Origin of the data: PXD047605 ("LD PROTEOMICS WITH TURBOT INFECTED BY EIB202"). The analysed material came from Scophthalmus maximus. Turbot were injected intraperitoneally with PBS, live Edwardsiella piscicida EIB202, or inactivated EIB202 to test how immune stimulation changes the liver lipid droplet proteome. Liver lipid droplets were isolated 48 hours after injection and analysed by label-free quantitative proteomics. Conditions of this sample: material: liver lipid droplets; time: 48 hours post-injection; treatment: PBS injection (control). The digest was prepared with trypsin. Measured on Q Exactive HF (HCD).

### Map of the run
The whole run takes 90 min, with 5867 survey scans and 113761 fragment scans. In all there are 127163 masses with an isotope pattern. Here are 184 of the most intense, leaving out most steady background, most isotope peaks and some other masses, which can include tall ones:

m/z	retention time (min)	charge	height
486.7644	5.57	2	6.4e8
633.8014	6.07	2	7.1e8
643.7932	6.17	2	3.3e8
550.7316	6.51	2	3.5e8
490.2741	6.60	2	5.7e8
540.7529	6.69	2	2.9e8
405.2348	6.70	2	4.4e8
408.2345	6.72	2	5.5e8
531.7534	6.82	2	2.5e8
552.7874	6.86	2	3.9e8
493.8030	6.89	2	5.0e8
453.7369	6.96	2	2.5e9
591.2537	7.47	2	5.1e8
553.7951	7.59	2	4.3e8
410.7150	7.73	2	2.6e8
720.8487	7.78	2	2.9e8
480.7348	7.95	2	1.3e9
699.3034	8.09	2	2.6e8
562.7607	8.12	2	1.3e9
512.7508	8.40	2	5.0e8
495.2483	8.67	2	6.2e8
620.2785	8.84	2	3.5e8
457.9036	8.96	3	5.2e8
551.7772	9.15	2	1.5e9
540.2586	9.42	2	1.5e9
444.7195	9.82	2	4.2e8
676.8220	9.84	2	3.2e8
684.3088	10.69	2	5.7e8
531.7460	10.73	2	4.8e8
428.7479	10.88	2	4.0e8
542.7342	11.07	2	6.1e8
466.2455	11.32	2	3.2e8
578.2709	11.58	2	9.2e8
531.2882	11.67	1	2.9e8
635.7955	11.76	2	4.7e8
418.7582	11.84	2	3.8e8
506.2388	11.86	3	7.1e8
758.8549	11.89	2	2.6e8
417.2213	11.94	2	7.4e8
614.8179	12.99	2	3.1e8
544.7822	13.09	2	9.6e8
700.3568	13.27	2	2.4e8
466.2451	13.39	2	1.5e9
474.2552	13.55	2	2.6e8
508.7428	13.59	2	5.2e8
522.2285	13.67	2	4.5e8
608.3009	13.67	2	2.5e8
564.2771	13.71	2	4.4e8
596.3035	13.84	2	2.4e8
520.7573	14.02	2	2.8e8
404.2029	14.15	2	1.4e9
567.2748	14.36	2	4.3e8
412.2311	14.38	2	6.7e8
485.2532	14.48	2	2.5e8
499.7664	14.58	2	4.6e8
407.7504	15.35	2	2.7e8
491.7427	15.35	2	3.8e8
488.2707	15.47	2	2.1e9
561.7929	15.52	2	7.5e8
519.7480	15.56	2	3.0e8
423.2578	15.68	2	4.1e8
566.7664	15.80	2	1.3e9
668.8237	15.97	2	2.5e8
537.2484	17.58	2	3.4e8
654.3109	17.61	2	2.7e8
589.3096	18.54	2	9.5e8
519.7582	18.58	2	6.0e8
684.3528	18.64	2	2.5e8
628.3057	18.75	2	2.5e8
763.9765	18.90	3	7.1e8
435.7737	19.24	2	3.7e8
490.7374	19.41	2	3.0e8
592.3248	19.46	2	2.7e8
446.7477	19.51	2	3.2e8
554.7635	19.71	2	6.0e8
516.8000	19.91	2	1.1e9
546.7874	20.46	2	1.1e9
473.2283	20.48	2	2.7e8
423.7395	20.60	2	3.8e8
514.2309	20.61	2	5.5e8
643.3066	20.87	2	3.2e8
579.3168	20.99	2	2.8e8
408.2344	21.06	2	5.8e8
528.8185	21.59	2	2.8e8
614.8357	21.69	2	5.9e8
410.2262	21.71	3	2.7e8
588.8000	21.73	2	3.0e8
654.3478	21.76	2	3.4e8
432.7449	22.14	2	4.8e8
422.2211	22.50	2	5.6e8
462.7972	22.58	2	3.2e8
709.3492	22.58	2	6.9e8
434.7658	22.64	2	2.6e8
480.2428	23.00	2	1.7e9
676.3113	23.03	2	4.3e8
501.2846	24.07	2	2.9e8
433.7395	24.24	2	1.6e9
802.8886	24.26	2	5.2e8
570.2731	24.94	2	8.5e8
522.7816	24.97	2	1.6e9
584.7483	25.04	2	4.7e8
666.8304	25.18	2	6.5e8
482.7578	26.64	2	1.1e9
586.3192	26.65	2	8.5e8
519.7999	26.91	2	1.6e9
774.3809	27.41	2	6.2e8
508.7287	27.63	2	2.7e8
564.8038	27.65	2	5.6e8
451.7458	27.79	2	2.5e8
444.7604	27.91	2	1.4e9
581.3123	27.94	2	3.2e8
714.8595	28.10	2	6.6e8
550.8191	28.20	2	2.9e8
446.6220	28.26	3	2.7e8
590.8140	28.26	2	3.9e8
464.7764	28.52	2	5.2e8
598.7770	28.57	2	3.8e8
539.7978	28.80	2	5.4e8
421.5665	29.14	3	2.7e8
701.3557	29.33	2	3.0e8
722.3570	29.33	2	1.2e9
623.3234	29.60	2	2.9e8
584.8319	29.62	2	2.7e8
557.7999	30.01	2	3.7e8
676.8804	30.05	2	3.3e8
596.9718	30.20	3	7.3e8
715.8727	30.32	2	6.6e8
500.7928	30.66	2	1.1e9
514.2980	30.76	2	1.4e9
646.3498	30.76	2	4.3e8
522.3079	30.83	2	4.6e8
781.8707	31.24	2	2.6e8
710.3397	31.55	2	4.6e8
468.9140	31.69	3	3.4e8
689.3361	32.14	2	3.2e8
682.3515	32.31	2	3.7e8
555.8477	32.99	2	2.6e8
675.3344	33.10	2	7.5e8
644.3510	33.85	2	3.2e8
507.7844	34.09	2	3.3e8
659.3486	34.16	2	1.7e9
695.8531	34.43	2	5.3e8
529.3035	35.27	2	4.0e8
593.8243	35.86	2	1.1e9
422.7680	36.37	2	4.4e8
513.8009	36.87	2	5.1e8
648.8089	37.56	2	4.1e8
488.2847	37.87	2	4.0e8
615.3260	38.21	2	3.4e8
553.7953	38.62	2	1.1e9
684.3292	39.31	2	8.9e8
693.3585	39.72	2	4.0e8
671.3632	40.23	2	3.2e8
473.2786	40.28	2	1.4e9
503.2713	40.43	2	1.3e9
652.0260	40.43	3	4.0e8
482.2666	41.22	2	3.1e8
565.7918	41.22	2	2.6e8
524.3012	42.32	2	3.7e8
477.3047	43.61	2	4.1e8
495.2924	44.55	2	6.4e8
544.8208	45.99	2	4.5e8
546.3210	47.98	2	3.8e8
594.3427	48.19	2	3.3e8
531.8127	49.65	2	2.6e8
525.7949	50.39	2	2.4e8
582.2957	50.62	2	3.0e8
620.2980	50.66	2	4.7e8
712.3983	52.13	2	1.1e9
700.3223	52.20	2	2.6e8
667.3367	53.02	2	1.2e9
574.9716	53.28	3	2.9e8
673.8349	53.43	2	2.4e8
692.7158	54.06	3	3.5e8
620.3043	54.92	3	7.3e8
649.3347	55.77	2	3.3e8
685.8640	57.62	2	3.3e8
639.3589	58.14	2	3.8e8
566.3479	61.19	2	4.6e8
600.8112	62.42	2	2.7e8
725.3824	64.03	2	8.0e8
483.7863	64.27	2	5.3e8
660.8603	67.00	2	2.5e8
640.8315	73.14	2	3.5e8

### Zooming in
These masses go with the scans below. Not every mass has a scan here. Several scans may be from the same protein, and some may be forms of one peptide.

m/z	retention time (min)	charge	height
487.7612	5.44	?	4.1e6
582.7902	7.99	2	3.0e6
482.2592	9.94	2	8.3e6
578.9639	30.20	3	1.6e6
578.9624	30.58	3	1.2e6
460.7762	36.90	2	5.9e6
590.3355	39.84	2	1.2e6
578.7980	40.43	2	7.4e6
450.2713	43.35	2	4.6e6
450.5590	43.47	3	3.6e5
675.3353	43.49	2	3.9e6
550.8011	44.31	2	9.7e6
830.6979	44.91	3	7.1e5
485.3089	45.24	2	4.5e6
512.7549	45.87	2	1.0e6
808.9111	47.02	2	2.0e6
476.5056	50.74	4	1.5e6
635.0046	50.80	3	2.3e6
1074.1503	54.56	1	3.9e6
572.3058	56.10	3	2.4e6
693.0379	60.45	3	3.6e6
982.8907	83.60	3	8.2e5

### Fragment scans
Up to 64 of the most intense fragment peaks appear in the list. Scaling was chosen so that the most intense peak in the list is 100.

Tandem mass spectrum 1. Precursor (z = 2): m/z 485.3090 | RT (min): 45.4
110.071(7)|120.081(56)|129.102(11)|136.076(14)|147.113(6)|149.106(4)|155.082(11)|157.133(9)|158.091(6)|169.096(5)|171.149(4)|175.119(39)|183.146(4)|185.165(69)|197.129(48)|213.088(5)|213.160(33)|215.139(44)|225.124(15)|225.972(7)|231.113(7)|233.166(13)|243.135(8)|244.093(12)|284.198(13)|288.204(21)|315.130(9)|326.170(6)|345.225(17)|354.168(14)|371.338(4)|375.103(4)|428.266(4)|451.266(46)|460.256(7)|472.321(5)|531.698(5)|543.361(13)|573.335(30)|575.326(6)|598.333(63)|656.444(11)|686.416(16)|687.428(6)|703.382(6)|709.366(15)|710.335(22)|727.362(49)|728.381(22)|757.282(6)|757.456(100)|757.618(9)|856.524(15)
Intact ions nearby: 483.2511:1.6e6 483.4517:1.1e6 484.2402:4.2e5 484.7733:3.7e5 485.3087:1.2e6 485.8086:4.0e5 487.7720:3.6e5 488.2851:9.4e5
Identified fragments:
  175.119 y1
  288.204 y2
  345.225 y3
  460.256 y4
  573.335 y5
  686.416 y6
  757.456 y7
  856.524 y8
  213.160 b2
  284.198 b3
  158.091 y1-NH3
  185.165 a2
Suggested sequence: IVAIIDGIR 99%
From: Vitellogenin domain-containing protein (apoba, A0A8D3CAT6)
Looks chimeric with: NEALAALLR [z=2] - b2 244.093, b3 315.130, y4 472.321, y5 543.361, y6 656.444

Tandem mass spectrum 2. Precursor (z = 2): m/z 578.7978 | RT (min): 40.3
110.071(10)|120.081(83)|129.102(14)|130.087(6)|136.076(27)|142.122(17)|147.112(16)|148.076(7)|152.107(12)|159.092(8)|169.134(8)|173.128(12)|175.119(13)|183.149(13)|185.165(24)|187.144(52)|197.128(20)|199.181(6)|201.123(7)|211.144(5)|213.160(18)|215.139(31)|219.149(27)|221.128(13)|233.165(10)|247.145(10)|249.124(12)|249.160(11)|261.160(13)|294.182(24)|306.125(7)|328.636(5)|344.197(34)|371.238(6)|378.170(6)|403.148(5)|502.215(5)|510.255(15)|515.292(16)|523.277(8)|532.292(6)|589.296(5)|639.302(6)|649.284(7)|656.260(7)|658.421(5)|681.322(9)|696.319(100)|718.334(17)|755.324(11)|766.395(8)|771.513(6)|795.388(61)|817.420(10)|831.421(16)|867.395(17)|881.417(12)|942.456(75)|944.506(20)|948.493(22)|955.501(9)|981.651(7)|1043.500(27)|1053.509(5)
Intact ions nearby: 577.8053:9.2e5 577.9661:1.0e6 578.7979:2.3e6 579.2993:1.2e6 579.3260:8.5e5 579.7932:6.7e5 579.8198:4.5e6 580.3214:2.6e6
Identified fragments:
  147.112 y1
  294.182 y2
  510.255 y4
  639.302 y5
  696.319 y6
  795.388 y7
  942.456 y8
  1043.500 y9
  215.139 b2
  129.102 y1-H2O
  130.087 y1-NH3
  197.128 b2-H2O
  344.197 b3-H2O
  187.144 a2
  219.149 FV-CO internal
  221.128 TF-CO internal
  247.145 FV internal
  249.124 TF internal
  403.148 GETD internal
  120.081 Imm-F
Suggested sequence: LTFVGETDFK 99%
From: Vitellogenin domain-containing protein (apoba, A0A8D3CAT6)

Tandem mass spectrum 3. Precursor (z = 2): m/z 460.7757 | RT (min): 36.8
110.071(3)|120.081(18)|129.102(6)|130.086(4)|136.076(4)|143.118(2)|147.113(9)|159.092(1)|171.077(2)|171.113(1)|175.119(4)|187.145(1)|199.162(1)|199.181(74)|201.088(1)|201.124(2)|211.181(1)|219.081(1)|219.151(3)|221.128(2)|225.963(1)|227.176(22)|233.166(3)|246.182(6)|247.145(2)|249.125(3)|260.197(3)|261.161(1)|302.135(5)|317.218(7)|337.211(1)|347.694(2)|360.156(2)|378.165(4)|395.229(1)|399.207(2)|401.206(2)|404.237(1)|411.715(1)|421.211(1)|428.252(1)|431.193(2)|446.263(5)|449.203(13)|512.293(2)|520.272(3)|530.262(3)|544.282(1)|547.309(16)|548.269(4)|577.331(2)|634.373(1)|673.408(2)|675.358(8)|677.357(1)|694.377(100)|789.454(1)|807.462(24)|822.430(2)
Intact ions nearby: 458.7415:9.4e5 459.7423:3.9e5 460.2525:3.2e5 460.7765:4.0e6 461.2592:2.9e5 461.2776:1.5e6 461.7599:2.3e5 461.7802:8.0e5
Identified fragments:
  147.113 y1
  246.182 y2
  317.218 y3
  446.263 y4
  547.309 y5
  694.377 y6
  347.694 y6^2
  807.462 y7
  404.237 y7^2
  227.176 b2
  129.102 y1-H2O
  130.086 y1-NH3
  428.252 y4-H2O
  677.357 y6-NH3
  789.454 y7-H2O
  395.229 y7-H2O^2
  199.181 a2
  143.118 AV-CO internal
  171.113 AV internal
  201.088 EA internal
  221.128 FT-CO internal
  233.166 LF-CO internal
  249.125 FT internal
  261.161 LF internal
  302.135 TEA internal
  360.156 FTE-H2O internal
  378.165 FTE internal
  401.206 TEAV internal
  449.203 FTEA internal
  120.081 Imm-F
Suggested sequence: LLFTEAVK 99%
From: Vitellogenin domain-containing protein (apoba, A0A8D3CAT6)

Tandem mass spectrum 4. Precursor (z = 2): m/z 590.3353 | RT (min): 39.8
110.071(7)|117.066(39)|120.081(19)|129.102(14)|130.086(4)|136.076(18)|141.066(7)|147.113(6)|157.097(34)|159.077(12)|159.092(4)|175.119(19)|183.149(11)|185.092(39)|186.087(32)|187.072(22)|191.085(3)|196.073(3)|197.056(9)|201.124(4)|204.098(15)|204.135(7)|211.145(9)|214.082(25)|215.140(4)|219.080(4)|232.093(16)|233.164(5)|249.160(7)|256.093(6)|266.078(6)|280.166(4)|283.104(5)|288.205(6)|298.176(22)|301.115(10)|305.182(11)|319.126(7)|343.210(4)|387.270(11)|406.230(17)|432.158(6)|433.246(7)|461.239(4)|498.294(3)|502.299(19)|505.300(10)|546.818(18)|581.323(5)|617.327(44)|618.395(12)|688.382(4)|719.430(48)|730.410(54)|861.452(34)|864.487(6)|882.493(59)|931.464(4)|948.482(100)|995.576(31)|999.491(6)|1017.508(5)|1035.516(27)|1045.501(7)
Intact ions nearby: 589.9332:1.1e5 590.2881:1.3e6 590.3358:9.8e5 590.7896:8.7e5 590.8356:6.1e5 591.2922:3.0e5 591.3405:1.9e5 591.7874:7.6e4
Identified fragments:
  147.113 y1
  204.135 y2
  305.182 y3
  406.230 y4
  505.300 y5
  719.430 y7
  882.493 y8
  995.576 y9
  498.294 y9^2
  546.818 y10^2
  185.092 b2
  298.176 b3
  461.239 b4
  129.102 y1-H2O
  130.086 y1-NH3
  864.487 y8-H2O
  280.166 b3-H2O
  157.097 a2
  433.246 a4
  136.076 Imm-Y
Suggested sequence: SPLYTLVTTGK 99%
From: Vitellogenin domain-containing protein (apoba, A0A8D3CAT6)

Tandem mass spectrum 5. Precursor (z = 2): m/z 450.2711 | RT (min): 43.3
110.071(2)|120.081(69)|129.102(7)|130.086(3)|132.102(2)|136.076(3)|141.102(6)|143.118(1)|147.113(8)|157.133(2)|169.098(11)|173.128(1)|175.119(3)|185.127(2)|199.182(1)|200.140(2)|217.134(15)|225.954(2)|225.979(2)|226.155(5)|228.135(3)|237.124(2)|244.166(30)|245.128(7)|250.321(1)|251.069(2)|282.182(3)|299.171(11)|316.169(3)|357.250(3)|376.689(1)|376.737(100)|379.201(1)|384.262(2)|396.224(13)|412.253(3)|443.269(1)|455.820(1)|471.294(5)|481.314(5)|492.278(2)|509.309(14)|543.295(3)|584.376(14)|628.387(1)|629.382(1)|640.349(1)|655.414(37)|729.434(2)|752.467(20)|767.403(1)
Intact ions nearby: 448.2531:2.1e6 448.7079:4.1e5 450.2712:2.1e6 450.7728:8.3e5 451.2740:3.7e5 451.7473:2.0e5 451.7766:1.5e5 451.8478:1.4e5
Identified fragments:
  147.113 y1
  244.166 y2
  357.250 y3
  471.294 y4
  584.376 y5
  655.414 y6
  752.467 y7
  376.737 y7^2
  245.128 b2
  316.169 b3
  543.295 b5
  129.102 y1-H2O
  130.086 y1-NH3
  226.155 y2-H2O
  217.134 a2
  141.102 PA-CO internal
  157.133 AI-CO internal
  169.098 PA internal
  185.127 AI internal
  200.140 IN-CO internal
  228.135 IN internal
  282.182 PAI internal
  299.171 AIN internal
  396.224 PAIN internal
  412.253 AINI internal
  509.309 PAINI internal
  120.081 Imm-F
Suggested sequence: FPAINIPK 99%
From: Vitellogenin domain-containing protein (apoba, A0A8D3CAT6)

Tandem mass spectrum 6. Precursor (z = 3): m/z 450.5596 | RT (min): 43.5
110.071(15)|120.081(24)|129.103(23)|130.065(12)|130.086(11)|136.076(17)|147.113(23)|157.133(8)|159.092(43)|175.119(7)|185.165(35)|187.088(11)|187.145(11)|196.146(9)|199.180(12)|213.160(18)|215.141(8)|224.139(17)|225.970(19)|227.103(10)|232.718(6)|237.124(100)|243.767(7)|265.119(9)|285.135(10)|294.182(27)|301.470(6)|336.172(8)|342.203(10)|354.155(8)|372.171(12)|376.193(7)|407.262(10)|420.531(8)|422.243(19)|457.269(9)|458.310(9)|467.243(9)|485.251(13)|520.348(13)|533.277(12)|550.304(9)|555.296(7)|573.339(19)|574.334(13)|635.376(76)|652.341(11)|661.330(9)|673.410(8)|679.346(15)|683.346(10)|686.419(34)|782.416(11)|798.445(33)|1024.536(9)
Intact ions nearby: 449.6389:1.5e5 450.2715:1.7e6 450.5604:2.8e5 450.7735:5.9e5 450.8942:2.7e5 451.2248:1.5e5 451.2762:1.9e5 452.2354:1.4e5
Identified fragments:
  147.113 y1
  294.182 y2
  422.243 y4
  550.304 y5
  679.346 y6
  533.277 y9^2
  285.135 b2
  372.171 b3
  485.251 b4
  336.172 b5^2
  129.103 y1-H2O
  130.086 y1-NH3
  661.330 y6-H2O
  354.155 b3-H2O
  467.243 b4-H2O
  110.071 Imm-H
  120.081 Imm-F
  159.092 Imm-W
Suggested sequence: HFSLWEQAGFK 99%
From: Vitellogenin domain-containing protein (apoba, A0A8D3CAT6)

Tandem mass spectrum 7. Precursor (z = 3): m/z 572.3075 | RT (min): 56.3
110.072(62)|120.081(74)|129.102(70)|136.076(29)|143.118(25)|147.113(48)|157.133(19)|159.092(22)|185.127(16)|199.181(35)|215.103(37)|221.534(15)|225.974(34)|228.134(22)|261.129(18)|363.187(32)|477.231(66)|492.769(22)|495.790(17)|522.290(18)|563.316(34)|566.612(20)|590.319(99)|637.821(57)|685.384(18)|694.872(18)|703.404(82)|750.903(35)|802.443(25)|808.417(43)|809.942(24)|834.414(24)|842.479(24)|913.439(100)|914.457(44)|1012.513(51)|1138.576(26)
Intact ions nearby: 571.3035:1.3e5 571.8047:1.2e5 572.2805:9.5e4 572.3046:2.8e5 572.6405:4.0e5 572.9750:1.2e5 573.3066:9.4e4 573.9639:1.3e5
Identified fragments:
  147.113 y1
  363.187 y3
  477.231 y4
  590.319 y5
  703.404 y6
  637.821 y11^2
  750.903 y13^2
  808.417 y14^2
  215.103 b2
  913.439 b8
  1012.513 b9
  129.102 y1-H2O
  685.384 y6-H2O
  228.134 LN internal
  110.072 Imm-H
  136.076 Imm-Y
Suggested sequence: VDLLHDYGVILNSEK 99%
From: Vitellogenin domain-containing protein (apoba, A0A8D3CAT6)

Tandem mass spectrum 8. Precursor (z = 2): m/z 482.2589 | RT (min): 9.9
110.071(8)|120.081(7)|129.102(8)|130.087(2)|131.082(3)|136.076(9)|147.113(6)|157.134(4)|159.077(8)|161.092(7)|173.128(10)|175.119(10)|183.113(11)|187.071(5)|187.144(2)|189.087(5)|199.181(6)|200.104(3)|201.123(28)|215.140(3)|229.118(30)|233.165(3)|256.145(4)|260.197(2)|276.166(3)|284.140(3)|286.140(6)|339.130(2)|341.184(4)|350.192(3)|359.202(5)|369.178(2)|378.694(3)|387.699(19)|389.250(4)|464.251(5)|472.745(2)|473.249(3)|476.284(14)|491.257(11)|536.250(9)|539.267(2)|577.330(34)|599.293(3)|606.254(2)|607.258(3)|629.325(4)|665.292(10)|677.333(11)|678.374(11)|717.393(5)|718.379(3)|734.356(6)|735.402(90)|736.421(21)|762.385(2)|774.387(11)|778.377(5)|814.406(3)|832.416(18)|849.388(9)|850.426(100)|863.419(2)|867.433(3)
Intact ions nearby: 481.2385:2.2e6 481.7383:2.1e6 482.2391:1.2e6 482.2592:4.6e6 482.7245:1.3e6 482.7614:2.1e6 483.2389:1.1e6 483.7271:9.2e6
Identified fragments:
  175.119 y1
  276.166 y2
  389.250 y3
  476.284 y4
  577.330 y5
  678.374 y6
  735.402 y7
  850.426 y8
  229.118 b2
  286.140 b3
  717.393 y7-H2O
  718.379 y7-NH3
  359.202 y7-H2O^2
  832.416 y8-H2O
  369.178 b4-H2O
  201.123 a2
  473.249 p-H2O^2
  131.082 GT-CO internal
  159.077 GT internal
  161.092 TS-CO internal
  187.144 LT-CO internal
  189.087 TS internal
  215.140 LT internal
Suggested sequence: IDGTTSLTR 99%
From: Vitellogenin domain-containing protein (apoba, A0A8D3CAT6)

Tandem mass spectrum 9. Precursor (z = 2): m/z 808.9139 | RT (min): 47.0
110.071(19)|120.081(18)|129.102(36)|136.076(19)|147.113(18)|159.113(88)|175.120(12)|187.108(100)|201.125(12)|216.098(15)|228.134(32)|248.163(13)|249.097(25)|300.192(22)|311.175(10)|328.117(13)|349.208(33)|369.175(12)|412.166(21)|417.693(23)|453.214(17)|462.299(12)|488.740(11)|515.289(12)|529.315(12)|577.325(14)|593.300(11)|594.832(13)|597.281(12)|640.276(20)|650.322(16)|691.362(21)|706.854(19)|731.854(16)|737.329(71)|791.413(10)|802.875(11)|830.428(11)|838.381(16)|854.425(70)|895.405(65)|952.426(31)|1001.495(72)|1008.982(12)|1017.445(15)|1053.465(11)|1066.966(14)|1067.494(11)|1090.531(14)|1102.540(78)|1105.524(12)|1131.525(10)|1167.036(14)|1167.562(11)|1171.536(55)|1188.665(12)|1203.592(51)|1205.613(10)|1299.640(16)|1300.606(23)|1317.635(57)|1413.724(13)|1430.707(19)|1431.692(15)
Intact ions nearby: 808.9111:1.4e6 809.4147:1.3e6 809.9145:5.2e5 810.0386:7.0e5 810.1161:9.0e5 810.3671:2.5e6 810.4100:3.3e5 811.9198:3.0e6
Identified fragments:
  147.113 y1
  248.163 y2
  349.208 y3
  577.325 y5
  691.362 y6
  854.425 y7
  1001.495 y8
  1102.540 y9
  1203.592 y10
  1317.635 y11
  1430.707 y12
  187.108 b2
  300.192 b3
  515.289 b5
  129.102 y1-H2O
  593.300 y10-H2O^2
  1300.606 y11-NH3
  650.322 y11-H2O^2
  706.854 y12-H2O^2
  159.113 a2
  216.098 NT internal
  228.134 LN internal
  120.081 Imm-F
  136.076 Imm-Y
Suggested sequence: SVLNTTFYNDITTK 99%
From: Vitellogenin domain-containing protein (apoba, A0A8D3CAT6)

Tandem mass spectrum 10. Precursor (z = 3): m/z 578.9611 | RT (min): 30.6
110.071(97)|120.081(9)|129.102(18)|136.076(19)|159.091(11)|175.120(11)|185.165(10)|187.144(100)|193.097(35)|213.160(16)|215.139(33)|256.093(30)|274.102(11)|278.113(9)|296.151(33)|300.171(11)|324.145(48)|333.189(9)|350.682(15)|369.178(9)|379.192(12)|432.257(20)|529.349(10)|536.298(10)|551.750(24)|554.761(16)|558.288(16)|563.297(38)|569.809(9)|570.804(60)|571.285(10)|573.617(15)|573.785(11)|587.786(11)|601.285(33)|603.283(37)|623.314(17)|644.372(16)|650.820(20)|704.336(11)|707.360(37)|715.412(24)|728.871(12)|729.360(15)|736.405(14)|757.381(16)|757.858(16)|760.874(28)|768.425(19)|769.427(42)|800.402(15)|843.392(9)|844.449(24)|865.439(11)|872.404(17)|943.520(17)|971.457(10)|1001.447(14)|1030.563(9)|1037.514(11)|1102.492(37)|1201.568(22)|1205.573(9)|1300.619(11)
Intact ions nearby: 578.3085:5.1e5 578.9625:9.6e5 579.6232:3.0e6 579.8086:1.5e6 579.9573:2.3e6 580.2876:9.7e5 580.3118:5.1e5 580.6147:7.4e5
Identified fragments:
  843.392 y7
  971.457 y8
  554.761 y9^2
  1205.573 y10
  603.283 y10^2
  704.336 y12^2
  760.874 y13^2
  215.139 b2
  129.102 y1-H2O
  571.285 y10-CH4SO^2
  187.144 a2
  110.071 Imm-H
  120.081 Imm-F
Suggested sequence: TLLTTPHQSFDM(+15.99)SLK 90%
From: Vitellogenin domain-containing protein (apoba, A0A8D3CAT6)
Looks chimeric with: HWLVVTEDGHMVTGR [z=3] - y1 175.120, b2 324.145, y3 333.189, y4 432.257, b4 536.298, y5 563.297, y7 757.381, y8 872.404, y9 1001.447, b9 1037.514, y10 1102.492, y11 1201.568

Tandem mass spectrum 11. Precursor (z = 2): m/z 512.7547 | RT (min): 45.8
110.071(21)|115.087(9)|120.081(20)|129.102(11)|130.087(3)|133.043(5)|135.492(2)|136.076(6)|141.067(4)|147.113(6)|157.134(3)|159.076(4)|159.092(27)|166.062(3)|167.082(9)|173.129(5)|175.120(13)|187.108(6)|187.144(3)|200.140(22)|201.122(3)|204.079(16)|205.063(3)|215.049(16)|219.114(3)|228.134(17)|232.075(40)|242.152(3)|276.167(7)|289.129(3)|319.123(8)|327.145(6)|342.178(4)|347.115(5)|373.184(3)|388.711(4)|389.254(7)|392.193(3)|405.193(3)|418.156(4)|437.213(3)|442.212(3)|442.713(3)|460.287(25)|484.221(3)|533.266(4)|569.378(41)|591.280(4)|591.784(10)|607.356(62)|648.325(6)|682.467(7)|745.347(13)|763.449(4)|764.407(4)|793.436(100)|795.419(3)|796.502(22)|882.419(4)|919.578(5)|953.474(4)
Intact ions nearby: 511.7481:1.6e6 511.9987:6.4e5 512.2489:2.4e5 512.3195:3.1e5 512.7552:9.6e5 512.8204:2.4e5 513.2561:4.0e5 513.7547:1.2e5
Identified fragments:
  175.120 y1
  276.167 y2
  389.254 y3
  460.287 y4
  607.356 y5
  793.436 y6
  953.474 y7
  232.075 b2
  418.156 b3
  388.711 y6-NH3^2
  204.079 a2
  219.114 FA internal
  319.123 C(+57.02)W-CO internal
  347.115 C(+57.02)W internal
  405.193 WFA internal
  120.081 Imm-F
  133.043 Imm-C(cam)
  159.092 Imm-W
Suggested sequence: AC(+57.02)WFALTR 99%
From: Vitellogenin domain-containing protein (apoba, A0A8D3CAT6)

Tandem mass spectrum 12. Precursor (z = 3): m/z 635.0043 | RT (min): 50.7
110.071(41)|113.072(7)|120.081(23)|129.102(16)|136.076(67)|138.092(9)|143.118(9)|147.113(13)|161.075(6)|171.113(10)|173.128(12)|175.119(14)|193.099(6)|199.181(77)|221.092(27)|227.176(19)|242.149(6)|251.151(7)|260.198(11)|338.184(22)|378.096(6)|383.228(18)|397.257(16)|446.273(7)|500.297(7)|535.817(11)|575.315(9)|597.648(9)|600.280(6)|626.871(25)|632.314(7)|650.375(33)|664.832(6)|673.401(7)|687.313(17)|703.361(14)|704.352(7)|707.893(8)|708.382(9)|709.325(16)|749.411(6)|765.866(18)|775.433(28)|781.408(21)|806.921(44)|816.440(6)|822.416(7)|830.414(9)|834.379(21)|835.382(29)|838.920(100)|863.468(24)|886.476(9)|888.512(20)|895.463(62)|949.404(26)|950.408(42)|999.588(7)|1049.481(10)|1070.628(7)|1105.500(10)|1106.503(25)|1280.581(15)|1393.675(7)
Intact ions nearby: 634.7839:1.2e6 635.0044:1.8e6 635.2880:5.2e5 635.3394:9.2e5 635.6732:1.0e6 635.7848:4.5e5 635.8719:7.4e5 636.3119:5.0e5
Identified fragments:
  147.113 y1
  260.198 y2
  397.257 y3
  673.401 y5
  650.375 y10^2
  707.893 y11^2
  781.408 y12^2
  838.920 y13^2
  895.463 y14^2
  227.176 b2
  1393.675 b11
  822.416 b13^2
  129.102 y1-H2O
  749.411 y12-CH4SO^2
  806.921 y13-CH4SO^2
  830.414 y13-NH3^2
  863.468 y14-CH4SO^2
  199.181 a2
  251.151 IH internal
  378.096 DM(+15.99)D internal
  110.071 Imm-H
  136.076 Imm-Y
Suggested sequence: ILDM(+15.99)DIRDEIYIHLK 99%
From: Vitellogenin domain-containing protein (apoba, A0A8D3CAT6)

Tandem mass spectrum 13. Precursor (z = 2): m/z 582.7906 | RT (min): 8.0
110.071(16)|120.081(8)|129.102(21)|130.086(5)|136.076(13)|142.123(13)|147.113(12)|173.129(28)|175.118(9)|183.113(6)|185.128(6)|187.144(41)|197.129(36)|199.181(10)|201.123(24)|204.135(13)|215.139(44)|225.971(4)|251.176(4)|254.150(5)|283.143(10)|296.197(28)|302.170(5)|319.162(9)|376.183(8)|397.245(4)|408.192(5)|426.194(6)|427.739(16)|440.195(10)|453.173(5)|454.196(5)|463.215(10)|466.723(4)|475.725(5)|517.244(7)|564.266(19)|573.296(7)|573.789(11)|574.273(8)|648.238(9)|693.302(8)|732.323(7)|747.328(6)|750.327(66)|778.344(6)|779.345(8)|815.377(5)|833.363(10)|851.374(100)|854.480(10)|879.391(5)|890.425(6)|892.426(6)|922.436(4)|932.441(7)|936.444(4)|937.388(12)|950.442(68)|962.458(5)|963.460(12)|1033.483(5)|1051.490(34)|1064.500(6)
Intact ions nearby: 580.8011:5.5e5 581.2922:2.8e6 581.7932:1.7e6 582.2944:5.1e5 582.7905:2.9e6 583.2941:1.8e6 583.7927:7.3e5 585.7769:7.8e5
Identified fragments:
  147.113 y1
  204.135 y2
  319.162 y3
  376.183 y4
  463.215 y5
  564.266 y6
  693.302 y7
  750.327 y8
  851.374 y9
  426.194 y9^2
  950.442 y10
  475.725 y10^2
  1051.490 y11
  215.139 b2
  129.102 y1-H2O
  130.086 y1-NH3
  732.323 y8-H2O
  833.363 y9-H2O
  932.441 y10-H2O
  466.723 y10-H2O^2
  1033.483 y11-H2O
  517.244 y11-H2O^2
  197.129 b2-H2O
  296.197 b3-H2O
  397.245 b4-H2O
  187.144 a2
  573.789 p-H2O^2
  574.273 p-NH3^2
  173.129 TV-CO internal
  183.113 TV-H2O internal
  201.123 TV internal
  302.170 TVT internal
Suggested sequence: ITVTGETSGN(+0.98)GK 99%
From: Vitellogenin domain-containing protein (apoba, A0A8D3CAT6)

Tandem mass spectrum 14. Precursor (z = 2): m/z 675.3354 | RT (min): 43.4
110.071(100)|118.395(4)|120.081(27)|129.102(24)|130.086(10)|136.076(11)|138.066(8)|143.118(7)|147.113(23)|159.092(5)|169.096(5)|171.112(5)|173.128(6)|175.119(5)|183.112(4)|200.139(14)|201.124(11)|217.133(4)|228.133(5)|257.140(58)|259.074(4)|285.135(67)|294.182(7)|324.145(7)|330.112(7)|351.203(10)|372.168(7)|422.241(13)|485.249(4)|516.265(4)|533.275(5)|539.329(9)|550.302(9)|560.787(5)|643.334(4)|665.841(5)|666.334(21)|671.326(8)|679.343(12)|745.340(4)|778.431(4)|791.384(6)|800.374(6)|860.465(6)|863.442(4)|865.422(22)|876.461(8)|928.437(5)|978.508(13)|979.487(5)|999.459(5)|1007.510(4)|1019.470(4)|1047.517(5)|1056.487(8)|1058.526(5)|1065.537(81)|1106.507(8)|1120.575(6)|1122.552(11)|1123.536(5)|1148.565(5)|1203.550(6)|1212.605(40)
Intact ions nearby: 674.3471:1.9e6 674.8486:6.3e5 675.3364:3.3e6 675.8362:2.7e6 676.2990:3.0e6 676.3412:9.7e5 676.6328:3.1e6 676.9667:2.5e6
The same neutral mass as scan 6, at another charge and at about the same time. The peaks in common include that scan's b3, b4, y1, y2, y4, y5, y6 and y9^2.
Identified fragments:
  147.113 y1
  294.182 y2
  351.203 y3
  422.241 y4
  550.302 y5
  679.343 y6
  865.422 y7
  978.508 y8
  1065.537 y9
  533.275 y9^2
  1212.605 y10
  285.135 b2
  372.168 b3
  485.249 b4
  671.326 b5
  800.374 b6
  928.437 b7
  999.459 b8
  1056.487 b9
  1203.550 b10
  129.102 y1-H2O
  130.086 y1-NH3
  1047.517 y9-H2O
  257.140 a2
  643.334 a5
  666.334 p-H2O^2
  173.128 SL-CO internal
  183.112 SL-H2O internal
  201.124 SL internal
  110.071 Imm-H
  120.081 Imm-F
  159.092 Imm-W
Suggested sequence: HFSLWEQAGFK 99%
From: Vitellogenin domain-containing protein (apoba, A0A8D3CAT6)

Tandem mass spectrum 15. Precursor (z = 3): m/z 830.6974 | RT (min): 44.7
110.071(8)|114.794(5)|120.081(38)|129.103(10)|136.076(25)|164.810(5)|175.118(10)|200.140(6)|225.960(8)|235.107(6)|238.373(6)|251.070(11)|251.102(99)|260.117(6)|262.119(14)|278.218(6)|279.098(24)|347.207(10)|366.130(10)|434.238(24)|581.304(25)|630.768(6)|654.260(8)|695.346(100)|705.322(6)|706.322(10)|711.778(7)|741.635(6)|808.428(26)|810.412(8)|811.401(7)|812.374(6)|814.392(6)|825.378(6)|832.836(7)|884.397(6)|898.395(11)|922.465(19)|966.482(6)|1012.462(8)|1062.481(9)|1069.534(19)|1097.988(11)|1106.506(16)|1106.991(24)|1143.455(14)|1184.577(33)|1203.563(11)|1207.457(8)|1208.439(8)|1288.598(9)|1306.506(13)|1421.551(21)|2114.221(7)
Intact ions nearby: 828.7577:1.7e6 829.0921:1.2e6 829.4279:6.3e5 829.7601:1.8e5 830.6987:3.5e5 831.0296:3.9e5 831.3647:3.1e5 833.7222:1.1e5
Identified fragments:
  175.118 y1
  347.207 y3
  434.238 y4
  581.304 y5
  695.346 y6
  808.428 y7
  922.465 y8
  1069.534 y9
  1184.577 y10
  1106.506 y20^2
  279.098 b2
  366.130 b3
  1207.457 b11
  1306.506 b12
  1421.551 b13
  1097.988 y20-NH3^2
  832.836 b15-H2O^2
  251.102 a2
  235.107 FS internal
  262.119 FN internal
  110.071 Imm-H
  120.081 Imm-F
  136.076 Imm-Y
Suggested sequence: DYSDEGTHTSNVDFNINFSTAR 99%
From: Vitellogenin domain-containing protein (apoba, A0A8D3CAT6)

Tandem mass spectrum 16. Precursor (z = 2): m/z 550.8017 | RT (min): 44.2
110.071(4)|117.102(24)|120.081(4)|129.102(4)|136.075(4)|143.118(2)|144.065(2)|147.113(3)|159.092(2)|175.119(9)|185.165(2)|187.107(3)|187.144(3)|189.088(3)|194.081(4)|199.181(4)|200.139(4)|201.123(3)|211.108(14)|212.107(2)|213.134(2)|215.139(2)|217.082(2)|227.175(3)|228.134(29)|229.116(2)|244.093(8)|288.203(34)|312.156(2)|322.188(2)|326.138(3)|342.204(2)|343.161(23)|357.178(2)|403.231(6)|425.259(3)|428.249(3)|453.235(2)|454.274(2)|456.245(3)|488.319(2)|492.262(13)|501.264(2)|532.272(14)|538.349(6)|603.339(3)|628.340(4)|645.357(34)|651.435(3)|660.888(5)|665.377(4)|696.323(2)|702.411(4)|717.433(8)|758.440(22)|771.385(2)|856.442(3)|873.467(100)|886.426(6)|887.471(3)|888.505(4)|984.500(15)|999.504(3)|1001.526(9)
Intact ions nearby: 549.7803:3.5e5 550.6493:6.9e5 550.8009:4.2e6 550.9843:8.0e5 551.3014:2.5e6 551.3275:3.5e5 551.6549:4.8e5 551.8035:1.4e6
Identified fragments:
  175.119 y1
  288.203 y2
  403.231 y3
  532.272 y4
  645.357 y5
  758.440 y6
  873.467 y7
  1001.526 y8
  501.264 y8^2
  228.134 b2
  343.161 b3
  456.245 b4
  856.442 y7-NH3
  984.500 y8-NH3
  492.262 y8-H2O^2
  211.108 b2-NH3
  326.138 b3-NH3
  200.139 a2
  428.249 a4
  199.181 IL-CO internal
  201.123 DI-CO internal
  227.175 IL internal
  229.116 DI internal
  244.093 QD internal
  342.204 DIL internal
  357.178 QDI internal
Suggested sequence: VQDILEDLR 99%
From: Vitellogenin domain-containing protein (apoba, A0A8D3CAT6)
Looks chimeric with: DTLTRPSDIIIHLR [z=3] - b2 217.082, y3 425.259, y4 538.349, b8 886.426, b9 999.504

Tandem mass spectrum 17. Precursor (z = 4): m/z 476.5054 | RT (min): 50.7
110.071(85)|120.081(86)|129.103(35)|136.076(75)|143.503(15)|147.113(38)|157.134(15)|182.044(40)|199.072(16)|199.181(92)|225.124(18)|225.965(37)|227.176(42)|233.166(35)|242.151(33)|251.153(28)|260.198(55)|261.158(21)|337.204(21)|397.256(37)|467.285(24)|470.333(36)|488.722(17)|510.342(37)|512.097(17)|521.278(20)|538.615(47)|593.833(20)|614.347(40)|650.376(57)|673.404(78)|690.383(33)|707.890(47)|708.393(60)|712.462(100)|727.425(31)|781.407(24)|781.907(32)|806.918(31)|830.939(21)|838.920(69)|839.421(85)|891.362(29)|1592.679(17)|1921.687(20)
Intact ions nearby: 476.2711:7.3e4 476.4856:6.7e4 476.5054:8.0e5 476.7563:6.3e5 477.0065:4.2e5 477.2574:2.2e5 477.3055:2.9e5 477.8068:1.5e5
Same neutral mass as scan 12, at another charge and at about the same time. The peaks in common include scan 12's y1, y2, y3, y5, y10^2, y11^2, y12^2 and y13^2.
Identified fragments:
  147.113 y1
  260.198 y2
  397.256 y3
  510.342 y4
  673.404 y5
  337.204 y5^2
  593.833 y9^2
  650.376 y10^2
  707.890 y11^2
  781.407 y12^2
  521.278 y12^3
  838.920 y13^2
  227.176 b2
  129.103 y1-H2O
  806.918 y13-CH4SO^2
  199.181 a2
  251.153 IH internal
  110.071 Imm-H
  136.076 Imm-Y
  708.393 y11^2 13C
  781.907 y12^2 13C
  839.421 y13^2 13C
Suggested sequence: ILDM(+15.99)DIRDEIYIHLK 99%
From: Vitellogenin domain-containing protein (apoba, A0A8D3CAT6)

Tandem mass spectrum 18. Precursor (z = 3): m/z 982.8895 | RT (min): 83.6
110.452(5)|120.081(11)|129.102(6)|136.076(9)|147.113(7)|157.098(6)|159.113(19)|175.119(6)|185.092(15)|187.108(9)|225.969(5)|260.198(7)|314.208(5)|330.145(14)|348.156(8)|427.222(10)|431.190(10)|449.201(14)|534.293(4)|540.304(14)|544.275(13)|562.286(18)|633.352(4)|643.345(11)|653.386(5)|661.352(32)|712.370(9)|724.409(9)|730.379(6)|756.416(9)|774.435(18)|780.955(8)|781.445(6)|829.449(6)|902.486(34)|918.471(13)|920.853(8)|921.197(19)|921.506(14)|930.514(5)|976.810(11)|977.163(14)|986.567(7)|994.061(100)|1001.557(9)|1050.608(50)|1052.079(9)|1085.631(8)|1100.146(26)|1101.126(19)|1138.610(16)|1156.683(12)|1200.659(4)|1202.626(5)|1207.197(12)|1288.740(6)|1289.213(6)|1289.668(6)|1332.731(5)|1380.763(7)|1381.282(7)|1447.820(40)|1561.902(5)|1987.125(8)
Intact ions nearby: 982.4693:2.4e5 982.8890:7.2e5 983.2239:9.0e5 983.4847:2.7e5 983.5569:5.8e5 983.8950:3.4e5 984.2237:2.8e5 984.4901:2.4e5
Identified fragments:
  147.113 y1
  260.198 y2
  902.486 y8
  1001.557 y9
  1138.610 y10
  1447.820 y13
  724.409 y13^2
  780.955 y14^2
  1987.125 y18
  994.061 y18^2
  1050.608 y19^2
  1100.146 y20^2
  1156.683 y21^2
  1207.197 y22^2
  1288.740 y23^2
  1380.763 y25^2
  920.853 y25^3
  187.108 b2
  129.102 y1-H2O
  730.379 b7-H2O
  829.449 b8-H2O
  159.113 a2
  157.098 PS-CO internal
  185.092 PS internal
  314.208 TLV internal
  330.145 PSY-H2O internal
  348.156 PSY internal
  427.222 PSLE internal
  449.201 PSYT internal
  540.304 PSLEL internal
  562.286 PSYTL internal
  136.076 Imm-Y
Suggested sequence: SVPSYTLVLPSLELPVIHVPESLSEIK 99%
From: Vitellogenin domain-containing protein (apoba, A0A8D3CAT6)

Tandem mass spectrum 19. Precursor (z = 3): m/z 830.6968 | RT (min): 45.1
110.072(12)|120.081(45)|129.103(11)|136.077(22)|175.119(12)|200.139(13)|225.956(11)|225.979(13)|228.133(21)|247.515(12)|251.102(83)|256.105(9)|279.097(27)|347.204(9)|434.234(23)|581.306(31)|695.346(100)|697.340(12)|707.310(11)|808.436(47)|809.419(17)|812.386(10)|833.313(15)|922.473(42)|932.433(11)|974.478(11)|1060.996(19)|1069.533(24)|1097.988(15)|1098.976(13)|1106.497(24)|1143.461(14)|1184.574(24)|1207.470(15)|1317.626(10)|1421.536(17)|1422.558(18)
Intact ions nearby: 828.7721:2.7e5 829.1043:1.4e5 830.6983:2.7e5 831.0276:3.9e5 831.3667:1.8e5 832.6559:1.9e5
The same precursor as scan 15 and at about the same time. Shared peaks include that scan's y4, y5, y6, y7, y8, y9, y10 and y20^2.
Identified fragments:
  175.119 y1
  347.204 y3
  434.234 y4
  581.306 y5
  695.346 y6
  808.436 y7
  922.473 y8
  1069.533 y9
  1184.574 y10
  1106.497 y20^2
  279.097 b2
  1207.470 b11
  1421.536 b13
  932.433 y17-NH3^2
  1097.988 y20-NH3^2
  833.313 b15-NH3^2
  251.102 a2
  200.139 NI-CO internal
  228.133 NI internal
  110.072 Imm-H
  120.081 Imm-F
  136.077 Imm-Y
Suggested sequence: DYSDEGTHTSNVDFNINFSTAR 99%
From: Vitellogenin domain-containing protein (apoba, A0A8D3CAT6)

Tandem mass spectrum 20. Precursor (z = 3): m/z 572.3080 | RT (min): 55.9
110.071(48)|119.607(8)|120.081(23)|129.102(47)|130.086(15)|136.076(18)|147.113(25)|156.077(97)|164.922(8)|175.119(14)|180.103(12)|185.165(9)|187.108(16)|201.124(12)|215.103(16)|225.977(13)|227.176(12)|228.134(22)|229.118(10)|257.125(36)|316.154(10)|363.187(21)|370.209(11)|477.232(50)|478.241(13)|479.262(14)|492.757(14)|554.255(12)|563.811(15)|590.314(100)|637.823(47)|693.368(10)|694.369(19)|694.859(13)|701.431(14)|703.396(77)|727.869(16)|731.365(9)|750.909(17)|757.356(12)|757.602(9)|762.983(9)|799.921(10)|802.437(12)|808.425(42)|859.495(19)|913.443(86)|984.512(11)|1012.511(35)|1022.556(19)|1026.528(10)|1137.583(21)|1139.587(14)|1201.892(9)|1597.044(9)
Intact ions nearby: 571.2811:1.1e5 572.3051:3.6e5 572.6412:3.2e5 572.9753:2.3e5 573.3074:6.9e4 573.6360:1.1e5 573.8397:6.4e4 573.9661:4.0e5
The same precursor as scan 7 and at about the same time. Shared peaks include scan 7's y1, y3, y4, y5, y6, y11^2, y13^2 and y14^2.
Identified fragments:
  147.113 y1
  363.187 y3
  477.232 y4
  590.314 y5
  703.396 y6
  859.495 y8
  1022.556 y9
  1137.583 y10
  637.823 y11^2
  694.369 y12^2
  750.909 y13^2
  808.425 y14^2
  215.103 b2
  693.368 b6
  913.443 b8
  1012.511 b9
  129.102 y1-H2O
  130.086 y1-NH3
  187.108 a2
  984.512 a9
  201.124 DL-CO internal
  227.176 LL internal
  228.134 LN internal
  229.118 DL internal
  479.262 DLLH internal
  110.071 Imm-H
  136.076 Imm-Y
Suggested sequence: VDLLHDYGVILNSEK 99%
From: Vitellogenin domain-containing protein (apoba, A0A8D3CAT6)

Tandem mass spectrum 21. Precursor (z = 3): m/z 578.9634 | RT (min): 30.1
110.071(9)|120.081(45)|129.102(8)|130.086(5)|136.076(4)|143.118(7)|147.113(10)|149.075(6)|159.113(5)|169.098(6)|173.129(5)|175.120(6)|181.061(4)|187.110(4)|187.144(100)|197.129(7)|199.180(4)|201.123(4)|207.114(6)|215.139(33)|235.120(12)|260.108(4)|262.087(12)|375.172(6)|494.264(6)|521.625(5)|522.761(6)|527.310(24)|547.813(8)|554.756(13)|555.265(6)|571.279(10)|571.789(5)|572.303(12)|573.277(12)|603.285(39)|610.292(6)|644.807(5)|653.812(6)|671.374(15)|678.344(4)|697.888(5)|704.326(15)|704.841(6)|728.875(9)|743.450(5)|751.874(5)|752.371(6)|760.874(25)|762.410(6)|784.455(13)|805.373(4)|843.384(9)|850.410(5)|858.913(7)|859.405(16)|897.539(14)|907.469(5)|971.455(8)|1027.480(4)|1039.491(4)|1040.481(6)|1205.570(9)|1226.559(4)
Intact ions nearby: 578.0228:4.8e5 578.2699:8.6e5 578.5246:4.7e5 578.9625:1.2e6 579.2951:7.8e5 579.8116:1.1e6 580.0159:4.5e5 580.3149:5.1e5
Same precursor as scan 10 and at about the same time. The peaks in common include that scan's b2, y7, y8, y9^2, y10, y10^2, y12^2 and y13^2.
Identified fragments:
  147.113 y1
  494.264 y4
  843.384 y7
  971.455 y8
  554.756 y9^2
  1205.570 y10
  603.285 y10^2
  653.812 y11^2
  704.326 y12^2
  760.874 y13^2
  215.139 b2
  129.102 y1-H2O
  130.086 y1-NH3
  522.761 y9-CH4SO^2
  644.807 y11-H2O^2
  728.875 y13-CH4SO^2
  751.874 y13-H2O^2
  752.371 y13-NH3^2
  197.129 b2-H2O
  187.144 a2
  573.277 p-NH3^3
  173.129 SL-CO internal
  201.123 SL internal
  235.120 PH internal
  110.071 Imm-H
  120.081 Imm-F
Suggested sequence: TLLTTPHQSFDM(+15.99)SLK 99%
From: Vitellogenin domain-containing protein (apoba, A0A8D3CAT6)
Looks chimeric with: NM(+15.99)LLVGVDGPK [z=2] - b2 262.087, b3 375.172, y6 572.303, y7 671.374, y8 784.455, y9 897.539

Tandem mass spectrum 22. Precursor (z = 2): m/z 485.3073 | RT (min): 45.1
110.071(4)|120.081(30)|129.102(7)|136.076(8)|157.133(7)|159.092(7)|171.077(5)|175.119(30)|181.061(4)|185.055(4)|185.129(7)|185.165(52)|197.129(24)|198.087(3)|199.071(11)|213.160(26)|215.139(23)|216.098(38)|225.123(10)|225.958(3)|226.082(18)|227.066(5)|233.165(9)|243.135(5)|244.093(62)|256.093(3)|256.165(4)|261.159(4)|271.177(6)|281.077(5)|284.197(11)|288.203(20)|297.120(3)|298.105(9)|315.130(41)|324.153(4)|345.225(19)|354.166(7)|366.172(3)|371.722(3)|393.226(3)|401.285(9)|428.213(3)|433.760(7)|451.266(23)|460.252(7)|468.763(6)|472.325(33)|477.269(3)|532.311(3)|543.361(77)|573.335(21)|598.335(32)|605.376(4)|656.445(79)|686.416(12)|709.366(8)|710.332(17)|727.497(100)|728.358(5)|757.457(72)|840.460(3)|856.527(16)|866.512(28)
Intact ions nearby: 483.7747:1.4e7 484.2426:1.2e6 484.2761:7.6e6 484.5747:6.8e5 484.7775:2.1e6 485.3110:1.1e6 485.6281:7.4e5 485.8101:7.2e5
The same precursor as scan 1 and at about the same time. Shared peaks include that scan's y1, y2, y3, y4, y5, y6, y7 and y8.
Identified fragments:
  175.119 y1
  288.203 y2
  345.225 y3
  460.252 y4
  573.335 y5
  686.416 y6
  757.457 y7
  856.527 y8
  213.160 b2
  284.197 b3
  271.177 y2-NH3
  185.165 a2
Suggested sequence: IVAIIDGIR 99%
From: Vitellogenin domain-containing protein (apoba, A0A8D3CAT6)
Looks chimeric with: NEALAALLR [z=2] - b2 244.093, b3 315.130, y3 401.285, b4 428.213, y4 472.325, y5 543.361, y6 656.445

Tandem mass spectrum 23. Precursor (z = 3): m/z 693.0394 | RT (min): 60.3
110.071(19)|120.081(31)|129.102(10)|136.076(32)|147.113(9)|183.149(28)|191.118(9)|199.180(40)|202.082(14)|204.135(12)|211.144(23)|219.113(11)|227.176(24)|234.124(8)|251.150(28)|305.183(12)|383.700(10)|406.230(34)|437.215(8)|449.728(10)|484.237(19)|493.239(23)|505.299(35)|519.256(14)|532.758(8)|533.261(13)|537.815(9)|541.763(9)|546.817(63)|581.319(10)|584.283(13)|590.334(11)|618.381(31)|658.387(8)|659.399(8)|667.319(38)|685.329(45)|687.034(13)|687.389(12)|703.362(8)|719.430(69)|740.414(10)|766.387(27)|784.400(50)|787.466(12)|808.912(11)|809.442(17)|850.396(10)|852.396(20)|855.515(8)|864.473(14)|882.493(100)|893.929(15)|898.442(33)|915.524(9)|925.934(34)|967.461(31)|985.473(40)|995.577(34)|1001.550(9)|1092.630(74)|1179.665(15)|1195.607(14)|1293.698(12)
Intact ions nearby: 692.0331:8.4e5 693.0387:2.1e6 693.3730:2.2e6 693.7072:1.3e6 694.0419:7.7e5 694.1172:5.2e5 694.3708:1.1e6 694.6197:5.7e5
Relative to scan 4, the neutral mass is about 897.44 Da heavier. Shared peaks include scan 4's y2, y3, y4, y5, y7, y8, y9 and y10^2. Shifted by that mass: that scan's b3 to 1195.607 (b11 here).
Identified fragments:
  147.113 y1
  204.135 y2
  305.183 y3
  406.230 y4
  505.299 y5
  618.381 y6
  719.430 y7
  882.493 y8
  995.577 y9
  1092.630 y10
  546.817 y10^2
  1179.665 y11
  590.334 y11^2
  1293.698 y12
  251.150 b2
  437.215 b4
  219.113 b4^2
  584.283 b5
  685.329 b6
  784.400 b7
  898.442 b8
  449.728 b8^2
  985.473 b9
  493.239 b9^2
  541.763 b10^2
  1195.607 b11
  129.102 y1-H2O
  864.473 y8-H2O
  537.815 y10-H2O^2
  667.319 b6-H2O
  766.387 b7-H2O
  383.700 b7-H2O^2
  967.461 b9-H2O
  484.237 b9-H2O^2
  532.758 b10-H2O^2
  687.034 p-H2O^3
  183.149 PL-CO internal
  202.082 NS internal
  211.144 PL internal
  110.071 Imm-H
  120.081 Imm-F
  136.076 Imm-Y
Suggested sequence: LHGEFTVNSPLYTLVTTGK 99%
From: Vitellogenin domain-containing protein (apoba, A0A8D3CAT6)

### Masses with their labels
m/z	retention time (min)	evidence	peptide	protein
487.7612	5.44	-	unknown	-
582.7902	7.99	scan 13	ITVTGETSGN(+0.98)GK	apoba
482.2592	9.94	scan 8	IDGTTSLTR	apoba
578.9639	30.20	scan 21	TLLTTPHQSFDM(+15.99)SLK	apoba
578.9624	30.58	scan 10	TLLTTPHQSFDM(+15.99)SLK	apoba
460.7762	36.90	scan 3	LLFTEAVK	apoba
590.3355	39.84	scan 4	SPLYTLVTTGK	apoba
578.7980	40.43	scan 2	LTFVGETDFK	apoba
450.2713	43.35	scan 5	FPAINIPK	apoba
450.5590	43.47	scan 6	HFSLWEQAGFK	apoba
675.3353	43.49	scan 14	HFSLWEQAGFK	apoba
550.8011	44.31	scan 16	VQDILEDLR	apoba
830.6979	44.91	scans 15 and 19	DYSDEGTHTSNVDFNINFSTAR	apoba
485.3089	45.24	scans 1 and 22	IVAIIDGIR	apoba
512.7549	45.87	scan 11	AC(+57.02)WFALTR	apoba
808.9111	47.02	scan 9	SVLNTTFYNDITTK	apoba
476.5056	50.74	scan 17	ILDM(+15.99)DIRDEIYIHLK	apoba
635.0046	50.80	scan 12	ILDM(+15.99)DIRDEIYIHLK	apoba
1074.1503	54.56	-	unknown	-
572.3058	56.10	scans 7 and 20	VDLLHDYGVILNSEK	apoba
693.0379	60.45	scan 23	LHGEFTVNSPLYTLVTTGK	apoba
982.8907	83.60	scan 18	SVPSYTLVLPSLELPVIHVPESLSEIK	apoba

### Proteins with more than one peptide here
- Scans 1, 2, 3, 4, 5, 6, 7, 8, 9, 10, 11, 12, 13, 14, 15, 16, 17, 18, 19, 20, 21, 22 and 23: 17 peptides of Vitellogenin domain-containing protein (apoba, A0A8D3CAT6). These scans cover residues 2441-2463, 2466-2480, 2593-2601, 2640-2647, 2680-2698, 2744-2751, 2841-2852, 2857-2888, 2990-3004, 3007-3014, 3071-3096, 3212-3238 and 3303-3311 of its 4376 residues.